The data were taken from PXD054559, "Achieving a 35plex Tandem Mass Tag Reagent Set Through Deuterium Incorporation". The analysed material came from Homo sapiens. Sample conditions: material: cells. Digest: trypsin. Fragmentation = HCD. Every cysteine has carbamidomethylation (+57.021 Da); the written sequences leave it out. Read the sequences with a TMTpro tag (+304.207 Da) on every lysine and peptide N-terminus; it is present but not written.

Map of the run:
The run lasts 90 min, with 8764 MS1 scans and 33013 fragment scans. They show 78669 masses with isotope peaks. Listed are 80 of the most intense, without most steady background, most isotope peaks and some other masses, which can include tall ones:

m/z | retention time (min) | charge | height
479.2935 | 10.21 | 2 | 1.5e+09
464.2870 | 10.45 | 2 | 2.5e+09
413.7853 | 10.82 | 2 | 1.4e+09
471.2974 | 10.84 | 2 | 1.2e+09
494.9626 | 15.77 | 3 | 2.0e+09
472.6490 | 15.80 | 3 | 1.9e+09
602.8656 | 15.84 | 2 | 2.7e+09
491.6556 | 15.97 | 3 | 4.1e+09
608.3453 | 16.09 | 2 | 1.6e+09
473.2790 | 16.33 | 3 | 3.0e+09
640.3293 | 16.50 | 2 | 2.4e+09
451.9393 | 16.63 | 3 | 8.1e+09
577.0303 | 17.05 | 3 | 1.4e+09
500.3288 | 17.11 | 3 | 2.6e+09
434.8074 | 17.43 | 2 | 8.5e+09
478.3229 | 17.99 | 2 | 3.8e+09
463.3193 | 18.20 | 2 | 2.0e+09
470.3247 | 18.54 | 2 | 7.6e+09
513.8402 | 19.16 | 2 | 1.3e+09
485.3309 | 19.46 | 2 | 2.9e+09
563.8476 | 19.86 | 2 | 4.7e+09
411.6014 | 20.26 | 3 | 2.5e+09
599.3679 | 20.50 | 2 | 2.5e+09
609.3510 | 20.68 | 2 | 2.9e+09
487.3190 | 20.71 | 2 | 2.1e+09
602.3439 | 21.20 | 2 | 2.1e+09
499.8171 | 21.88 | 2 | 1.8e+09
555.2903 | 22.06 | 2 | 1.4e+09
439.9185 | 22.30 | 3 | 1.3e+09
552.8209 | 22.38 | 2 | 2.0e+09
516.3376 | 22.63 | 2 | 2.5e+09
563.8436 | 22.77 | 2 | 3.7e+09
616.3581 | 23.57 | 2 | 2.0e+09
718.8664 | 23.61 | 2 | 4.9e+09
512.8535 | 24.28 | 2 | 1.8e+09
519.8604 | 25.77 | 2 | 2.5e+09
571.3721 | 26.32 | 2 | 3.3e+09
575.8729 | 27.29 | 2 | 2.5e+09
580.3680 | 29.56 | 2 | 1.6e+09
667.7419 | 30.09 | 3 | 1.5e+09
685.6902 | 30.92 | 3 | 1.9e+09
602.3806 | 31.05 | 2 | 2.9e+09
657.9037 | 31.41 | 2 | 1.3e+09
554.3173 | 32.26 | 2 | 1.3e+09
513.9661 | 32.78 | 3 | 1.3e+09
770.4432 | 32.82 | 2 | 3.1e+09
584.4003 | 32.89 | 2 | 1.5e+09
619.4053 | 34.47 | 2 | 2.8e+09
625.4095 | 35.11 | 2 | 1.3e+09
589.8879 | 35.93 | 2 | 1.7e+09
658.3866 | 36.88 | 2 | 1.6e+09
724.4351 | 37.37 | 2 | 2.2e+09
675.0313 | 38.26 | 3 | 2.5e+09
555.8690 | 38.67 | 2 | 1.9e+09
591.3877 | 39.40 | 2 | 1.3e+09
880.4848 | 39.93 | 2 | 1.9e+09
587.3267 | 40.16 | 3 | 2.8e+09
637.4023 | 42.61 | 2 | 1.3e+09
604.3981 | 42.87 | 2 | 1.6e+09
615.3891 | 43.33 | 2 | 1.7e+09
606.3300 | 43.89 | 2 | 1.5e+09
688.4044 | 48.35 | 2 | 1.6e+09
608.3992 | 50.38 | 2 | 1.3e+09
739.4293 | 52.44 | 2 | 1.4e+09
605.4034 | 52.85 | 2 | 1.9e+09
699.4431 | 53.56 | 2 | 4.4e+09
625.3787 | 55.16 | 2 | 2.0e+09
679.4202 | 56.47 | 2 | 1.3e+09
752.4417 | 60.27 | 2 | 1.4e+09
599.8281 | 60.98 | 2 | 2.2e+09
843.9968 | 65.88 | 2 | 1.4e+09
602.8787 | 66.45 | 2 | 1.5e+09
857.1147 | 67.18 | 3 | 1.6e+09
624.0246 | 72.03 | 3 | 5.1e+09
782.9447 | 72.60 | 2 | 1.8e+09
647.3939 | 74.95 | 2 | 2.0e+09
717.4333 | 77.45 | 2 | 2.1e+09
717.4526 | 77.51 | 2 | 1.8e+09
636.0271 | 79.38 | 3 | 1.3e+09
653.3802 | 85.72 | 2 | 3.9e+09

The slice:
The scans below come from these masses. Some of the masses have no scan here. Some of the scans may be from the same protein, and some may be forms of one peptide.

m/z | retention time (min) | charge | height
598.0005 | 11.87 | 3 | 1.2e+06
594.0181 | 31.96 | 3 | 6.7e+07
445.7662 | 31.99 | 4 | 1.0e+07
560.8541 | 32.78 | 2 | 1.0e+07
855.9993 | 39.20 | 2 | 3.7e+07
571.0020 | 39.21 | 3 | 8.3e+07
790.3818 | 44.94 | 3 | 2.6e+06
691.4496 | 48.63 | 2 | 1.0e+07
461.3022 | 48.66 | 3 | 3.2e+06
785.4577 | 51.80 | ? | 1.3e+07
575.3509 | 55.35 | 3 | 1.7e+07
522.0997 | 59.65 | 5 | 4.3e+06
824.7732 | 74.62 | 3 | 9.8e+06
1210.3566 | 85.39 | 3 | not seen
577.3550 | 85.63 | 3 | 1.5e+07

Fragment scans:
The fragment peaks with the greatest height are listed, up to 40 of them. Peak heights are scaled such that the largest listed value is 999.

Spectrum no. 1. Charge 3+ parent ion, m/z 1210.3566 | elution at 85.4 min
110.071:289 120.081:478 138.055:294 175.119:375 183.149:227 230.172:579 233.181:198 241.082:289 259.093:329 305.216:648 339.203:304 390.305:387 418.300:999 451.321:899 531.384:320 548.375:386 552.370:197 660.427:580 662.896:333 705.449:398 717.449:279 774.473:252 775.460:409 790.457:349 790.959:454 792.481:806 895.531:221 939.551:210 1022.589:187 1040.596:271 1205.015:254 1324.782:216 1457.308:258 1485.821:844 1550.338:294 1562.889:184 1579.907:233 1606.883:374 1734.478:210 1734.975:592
Candidate sequences:
1. ILEGPQQSLSGSPLQPIPASPPPQIPPGLRPR - probable, 90%
Peaks accounted for:
mz,ion
175.119,y_1
305.216,whole tag
339.203,PLQ internal
390.305,a_1
418.300,b_1
531.384,b_2
660.427,b_3
662.896,y_12(2+)
717.449,b_4
775.460,y_7-NH3
790.457,y_15(2+)
790.959,y_15(2+) M+1
792.481,y_7
895.531,y_17(2+)
1324.782,y_12
1562.889,y_15-NH3
1579.907,y_15

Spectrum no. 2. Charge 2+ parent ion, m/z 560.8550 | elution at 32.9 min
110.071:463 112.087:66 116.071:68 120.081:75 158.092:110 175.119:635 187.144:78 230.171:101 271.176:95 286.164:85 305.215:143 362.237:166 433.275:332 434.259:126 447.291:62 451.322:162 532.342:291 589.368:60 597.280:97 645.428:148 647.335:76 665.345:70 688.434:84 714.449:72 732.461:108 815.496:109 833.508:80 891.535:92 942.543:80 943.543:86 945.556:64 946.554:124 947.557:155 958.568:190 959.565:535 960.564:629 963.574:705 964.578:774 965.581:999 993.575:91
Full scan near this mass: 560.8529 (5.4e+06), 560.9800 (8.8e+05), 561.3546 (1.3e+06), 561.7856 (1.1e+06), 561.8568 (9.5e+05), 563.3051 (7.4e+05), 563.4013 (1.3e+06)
Candidate sequences:
1. QVLSTLR - confident, 99%
Peaks accounted for:
mz,ion
112.087,immonium R-NH3
158.092,y_1-NH3
175.119,y_1
271.176,y_2-NH3
305.215,whole tag
433.275,b_1
532.342,b_2
589.368,y_5
645.428,b_3
688.434,y_6
714.449,b_4-H2O
732.461,b_4
815.496,b_5-H2O
833.508,b_5

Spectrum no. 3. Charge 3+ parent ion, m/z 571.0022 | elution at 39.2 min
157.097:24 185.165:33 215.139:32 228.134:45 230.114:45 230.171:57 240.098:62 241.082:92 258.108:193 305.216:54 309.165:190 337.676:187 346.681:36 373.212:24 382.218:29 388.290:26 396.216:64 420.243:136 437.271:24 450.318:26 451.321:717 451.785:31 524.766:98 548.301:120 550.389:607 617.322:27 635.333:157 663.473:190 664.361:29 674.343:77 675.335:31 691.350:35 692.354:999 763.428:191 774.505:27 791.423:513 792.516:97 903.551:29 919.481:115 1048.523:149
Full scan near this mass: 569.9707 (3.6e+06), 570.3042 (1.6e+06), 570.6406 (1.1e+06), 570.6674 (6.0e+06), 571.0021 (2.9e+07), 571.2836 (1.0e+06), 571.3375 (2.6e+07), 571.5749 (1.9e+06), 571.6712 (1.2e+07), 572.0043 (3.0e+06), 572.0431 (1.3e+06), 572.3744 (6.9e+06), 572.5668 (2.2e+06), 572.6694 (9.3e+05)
Candidate sequences:
1. DQSGVQELVK - confident, 99%
Peaks accounted for:
mz,ion
157.097,GV internal
228.134,VQ internal
230.114,QE-CO internal
240.098,QE-H2O internal
258.108,QE internal
305.216,whole tag
420.243,b_1
451.321,y_1
451.785,y_5-H2O(2+)
548.301,b_2
550.389,y_2
617.322,b_3-H2O
635.333,b_3
663.473,y_3
664.361,a_4
674.343,b_4-H2O
692.354,b_4
763.428,a_5
774.505,y_4-H2O
791.423,b_5
792.516,y_4
903.551,y_5-NH3
919.481,b_6
1048.523,b_7

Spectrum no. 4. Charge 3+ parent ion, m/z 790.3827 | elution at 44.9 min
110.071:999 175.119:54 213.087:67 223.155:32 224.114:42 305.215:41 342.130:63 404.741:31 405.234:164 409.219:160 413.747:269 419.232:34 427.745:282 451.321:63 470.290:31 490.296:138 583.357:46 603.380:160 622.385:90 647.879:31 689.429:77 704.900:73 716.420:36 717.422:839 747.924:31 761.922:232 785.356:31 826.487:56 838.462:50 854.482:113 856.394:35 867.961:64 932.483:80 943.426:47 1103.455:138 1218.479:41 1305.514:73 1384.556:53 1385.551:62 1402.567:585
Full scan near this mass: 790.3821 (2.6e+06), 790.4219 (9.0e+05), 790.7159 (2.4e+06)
Candidate sequences:
1. GQLNHIPSDCSANFDFSR - confident, 99%
Peaks accounted for:
mz,ion
110.071,immonium H
175.119,y_1
305.215,whole tag
409.219,y_3
419.232,b_5-NH3(2+)
427.745,b_5(2+)
490.296,b_2
603.380,b_3
689.429,a_4
717.422,b_4
785.356,y_6
826.487,a_5
854.482,b_5
856.394,y_7
943.426,y_8
1103.455,y_9
1218.479,y_10
1305.514,y_11
1384.556,y_12-H2O
1385.551,y_12-NH3
1402.567,y_12

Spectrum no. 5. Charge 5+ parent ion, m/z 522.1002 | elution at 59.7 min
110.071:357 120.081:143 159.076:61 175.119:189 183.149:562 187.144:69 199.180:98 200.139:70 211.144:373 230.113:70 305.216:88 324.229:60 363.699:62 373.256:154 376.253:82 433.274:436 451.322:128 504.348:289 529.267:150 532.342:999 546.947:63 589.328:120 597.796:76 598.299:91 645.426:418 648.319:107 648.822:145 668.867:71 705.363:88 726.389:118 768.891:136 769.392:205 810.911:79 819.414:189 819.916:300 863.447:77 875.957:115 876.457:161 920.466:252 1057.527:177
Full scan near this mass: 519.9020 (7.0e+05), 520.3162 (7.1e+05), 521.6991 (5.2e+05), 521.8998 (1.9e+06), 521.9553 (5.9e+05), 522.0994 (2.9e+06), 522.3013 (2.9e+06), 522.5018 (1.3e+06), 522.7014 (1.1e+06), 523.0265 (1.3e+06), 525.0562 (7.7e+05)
Candidate sequences:
1. AGVLPLLTGAITHHGHHTDVVR picked at isotope +1 - confident, 99%
Peaks accounted for:
mz,ion
110.071,immonium H
159.076,TG internal
175.119,y_1
183.149,LP-CO internal
211.144,LP internal
230.113,TGA internal
305.216,whole tag
324.229,LPL internal
363.699,y_6(2+)
373.256,y_3
376.253,b_1
433.274,b_2
504.348,a_3
529.267,y_9(2+)
532.342,b_3
589.328,y_5
597.796,y_10(2+)
598.299,y_10(2+) M+1
645.426,b_4
648.319,y_11(2+)
648.822,y_11(2+) M+1
726.389,y_6
768.891,y_14(2+)
769.392,y_14(2+) M+1
810.911,y_15-NH3(2+)
819.414,y_15(2+)
819.916,y_15(2+) M+1
863.447,y_7
875.957,y_16(2+)
876.457,y_16(2+) M+1
920.466,y_8
1057.527,y_9

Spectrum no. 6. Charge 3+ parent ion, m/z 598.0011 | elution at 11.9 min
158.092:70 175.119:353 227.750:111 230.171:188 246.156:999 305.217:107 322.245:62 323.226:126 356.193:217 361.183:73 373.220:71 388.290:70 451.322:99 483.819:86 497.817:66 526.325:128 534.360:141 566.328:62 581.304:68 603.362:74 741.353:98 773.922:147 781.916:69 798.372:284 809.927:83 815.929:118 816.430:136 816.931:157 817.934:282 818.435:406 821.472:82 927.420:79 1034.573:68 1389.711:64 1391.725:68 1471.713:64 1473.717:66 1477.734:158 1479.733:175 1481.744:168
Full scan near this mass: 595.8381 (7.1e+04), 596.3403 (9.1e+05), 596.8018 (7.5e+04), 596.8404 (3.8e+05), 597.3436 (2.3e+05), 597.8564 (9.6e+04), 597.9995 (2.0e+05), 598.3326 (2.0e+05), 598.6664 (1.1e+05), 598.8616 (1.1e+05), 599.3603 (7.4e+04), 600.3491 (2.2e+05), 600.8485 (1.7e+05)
Candidate sequences:
1. KQEGPGPEDAR - confident, 99%
Peaks accounted for:
mz,ion
158.092,y_1-NH3
175.119,y_1
246.156,y_2
305.217,whole tag
361.183,y_3
497.817,b_3(2+)
526.325,b_4(2+)
603.362,b_6(2+)
741.353,y_7
773.922,b_9(2+)
798.372,y_8
927.420,y_9

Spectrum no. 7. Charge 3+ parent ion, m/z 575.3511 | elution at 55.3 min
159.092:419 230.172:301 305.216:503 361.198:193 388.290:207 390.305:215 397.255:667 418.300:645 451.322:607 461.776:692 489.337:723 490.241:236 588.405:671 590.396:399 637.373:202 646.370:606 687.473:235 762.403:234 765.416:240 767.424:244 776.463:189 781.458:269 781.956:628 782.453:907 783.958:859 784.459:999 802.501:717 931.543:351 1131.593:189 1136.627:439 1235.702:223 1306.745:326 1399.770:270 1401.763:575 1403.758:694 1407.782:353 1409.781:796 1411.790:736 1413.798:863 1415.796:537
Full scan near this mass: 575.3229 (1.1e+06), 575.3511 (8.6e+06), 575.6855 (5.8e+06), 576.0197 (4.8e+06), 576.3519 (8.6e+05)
Candidate sequences:
1. LAVVDEWRK - confident, 99%
Peaks accounted for:
mz,ion
159.092,immonium W
305.216,whole tag
390.305,a_1
397.255,y_3(2+)
418.300,b_1
451.322,y_1
461.776,y_4(2+)
489.337,b_2
588.405,b_3
590.396,y_2-NH3
687.473,b_4
802.501,b_5
931.543,b_6
1235.702,y_7
1306.745,y_8

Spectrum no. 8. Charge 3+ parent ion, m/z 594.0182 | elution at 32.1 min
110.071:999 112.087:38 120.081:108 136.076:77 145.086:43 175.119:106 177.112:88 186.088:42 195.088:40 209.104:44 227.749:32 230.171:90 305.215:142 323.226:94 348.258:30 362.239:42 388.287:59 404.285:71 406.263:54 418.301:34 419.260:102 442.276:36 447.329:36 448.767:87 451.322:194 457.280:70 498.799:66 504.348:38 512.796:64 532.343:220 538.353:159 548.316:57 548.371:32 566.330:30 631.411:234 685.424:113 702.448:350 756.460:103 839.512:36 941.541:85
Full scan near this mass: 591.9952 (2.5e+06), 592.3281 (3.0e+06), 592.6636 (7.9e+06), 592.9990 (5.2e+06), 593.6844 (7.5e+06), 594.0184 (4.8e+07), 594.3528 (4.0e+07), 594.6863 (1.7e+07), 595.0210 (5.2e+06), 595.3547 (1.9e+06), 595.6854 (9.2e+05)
Candidate sequences:
1. NLVAHGQAFSK - confident, 99%
Peaks accounted for:
mz,ion
110.071,immonium H
120.081,immonium F
186.088,GQ internal
195.088,HG internal
209.104,AH internal
305.215,whole tag
419.260,b_1
448.767,b_6(2+)
451.322,y_1
504.348,a_2
512.796,b_7(2+)
532.343,b_2
538.353,y_2
548.316,b_8(2+)
631.411,b_3
685.424,y_3
702.448,b_4
756.460,y_4
839.512,b_5
941.541,y_6

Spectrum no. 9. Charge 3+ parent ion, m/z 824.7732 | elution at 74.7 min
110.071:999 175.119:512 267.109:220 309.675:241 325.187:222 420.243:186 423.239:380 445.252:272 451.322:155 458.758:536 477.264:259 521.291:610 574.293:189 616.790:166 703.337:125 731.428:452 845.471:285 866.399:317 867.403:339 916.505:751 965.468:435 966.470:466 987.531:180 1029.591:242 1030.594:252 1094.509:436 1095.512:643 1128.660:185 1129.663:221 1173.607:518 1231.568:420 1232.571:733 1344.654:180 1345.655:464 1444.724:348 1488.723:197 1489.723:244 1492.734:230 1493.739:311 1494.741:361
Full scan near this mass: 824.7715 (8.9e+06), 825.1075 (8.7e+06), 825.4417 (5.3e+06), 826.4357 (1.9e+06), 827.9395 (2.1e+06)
Candidate sequences:
1. DTPLNAIVIHEVYEEGAAAR - confident, 99%
Peaks accounted for:
mz,ion
110.071,immonium H
175.119,y_1
267.109,HE internal
325.187,PLN internal
420.243,b_1
445.252,y_5
521.291,b_2
574.293,y_6
703.337,y_7
731.428,b_4
845.471,b_5
866.399,y_8
867.403,y_8 M+1
916.505,b_6
965.468,y_9
966.470,y_9 M+1
1029.591,b_7
1030.594,b_7 M+1
1094.509,y_10
1128.660,b_8
1129.663,b_8 M+1
1231.568,y_11
1344.654,y_12

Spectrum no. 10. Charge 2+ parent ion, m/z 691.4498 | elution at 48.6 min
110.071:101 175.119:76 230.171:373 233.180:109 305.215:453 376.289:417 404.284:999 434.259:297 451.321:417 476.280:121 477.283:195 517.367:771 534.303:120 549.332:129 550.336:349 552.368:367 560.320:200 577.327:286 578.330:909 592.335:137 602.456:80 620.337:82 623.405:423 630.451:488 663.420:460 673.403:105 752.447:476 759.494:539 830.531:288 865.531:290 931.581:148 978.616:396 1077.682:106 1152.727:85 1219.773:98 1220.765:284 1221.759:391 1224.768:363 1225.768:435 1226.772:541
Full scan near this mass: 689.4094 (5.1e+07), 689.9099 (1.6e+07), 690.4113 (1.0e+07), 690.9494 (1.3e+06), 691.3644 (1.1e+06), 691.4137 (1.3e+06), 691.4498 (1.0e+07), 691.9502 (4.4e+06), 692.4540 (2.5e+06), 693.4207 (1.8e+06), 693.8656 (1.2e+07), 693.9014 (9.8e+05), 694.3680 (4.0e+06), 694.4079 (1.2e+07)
Candidate sequences:
1. VLIEATK - confident, 99%
Peaks accounted for:
mz,ion
305.215,whole tag
376.289,a_1
404.284,b_1
451.321,y_1
517.367,b_2
552.368,y_2
602.456,a_3
623.405,y_3
630.451,b_3
752.447,y_4
759.494,b_4
830.531,b_5
865.531,y_5
931.581,b_6
978.616,y_6

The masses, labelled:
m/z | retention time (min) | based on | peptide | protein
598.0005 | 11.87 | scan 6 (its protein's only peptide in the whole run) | KQEGPGPEDAR | ZNF512B (rests on one peptide)
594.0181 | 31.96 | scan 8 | NLVAHGQAFSK | ARMC6
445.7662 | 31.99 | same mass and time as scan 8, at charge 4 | NLVAHGQAFSK | ARMC6
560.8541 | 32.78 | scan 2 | QVLSTLR | ARMC6
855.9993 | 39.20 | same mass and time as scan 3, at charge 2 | DQSGVQELVK | ARMC6
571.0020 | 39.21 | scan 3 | DQSGVQELVK | ARMC6
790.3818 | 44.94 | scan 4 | GQLNHIPSDCSANFDFSR | PATJ
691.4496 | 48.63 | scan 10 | VLIEATK | ARMC6
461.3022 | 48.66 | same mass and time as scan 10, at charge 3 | VLIEATK | ARMC6
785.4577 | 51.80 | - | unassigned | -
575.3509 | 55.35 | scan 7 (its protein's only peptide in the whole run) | LAVVDEWRK | CMAS (rests on one peptide)
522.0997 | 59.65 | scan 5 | AGVLPLLTGAITHHGHHTDVVR picked at isotope +1 | ARMC6
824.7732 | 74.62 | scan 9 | DTPLNAIVIHEVYEEGAAAR | PATJ
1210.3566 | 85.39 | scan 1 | ILEGPQQSLSGSPLQPIPASPPPQIPPGLRPR | POLR1G
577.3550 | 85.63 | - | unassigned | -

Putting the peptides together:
- Scans 2, 3, 5, 8 and 10: 5 peptides of Armadillo repeat-containing protein 6 (ARMC6, Q6NXE6). These scans cover residues 219-240, 278-284, 336-352 and 440-450 of its 501 residues.
- Scans 4 and 9: 2 peptides of InaD-like protein (PATJ, Q8NI35). These scans cover residues 62-79 and 1456-1475 of its 1801 residues.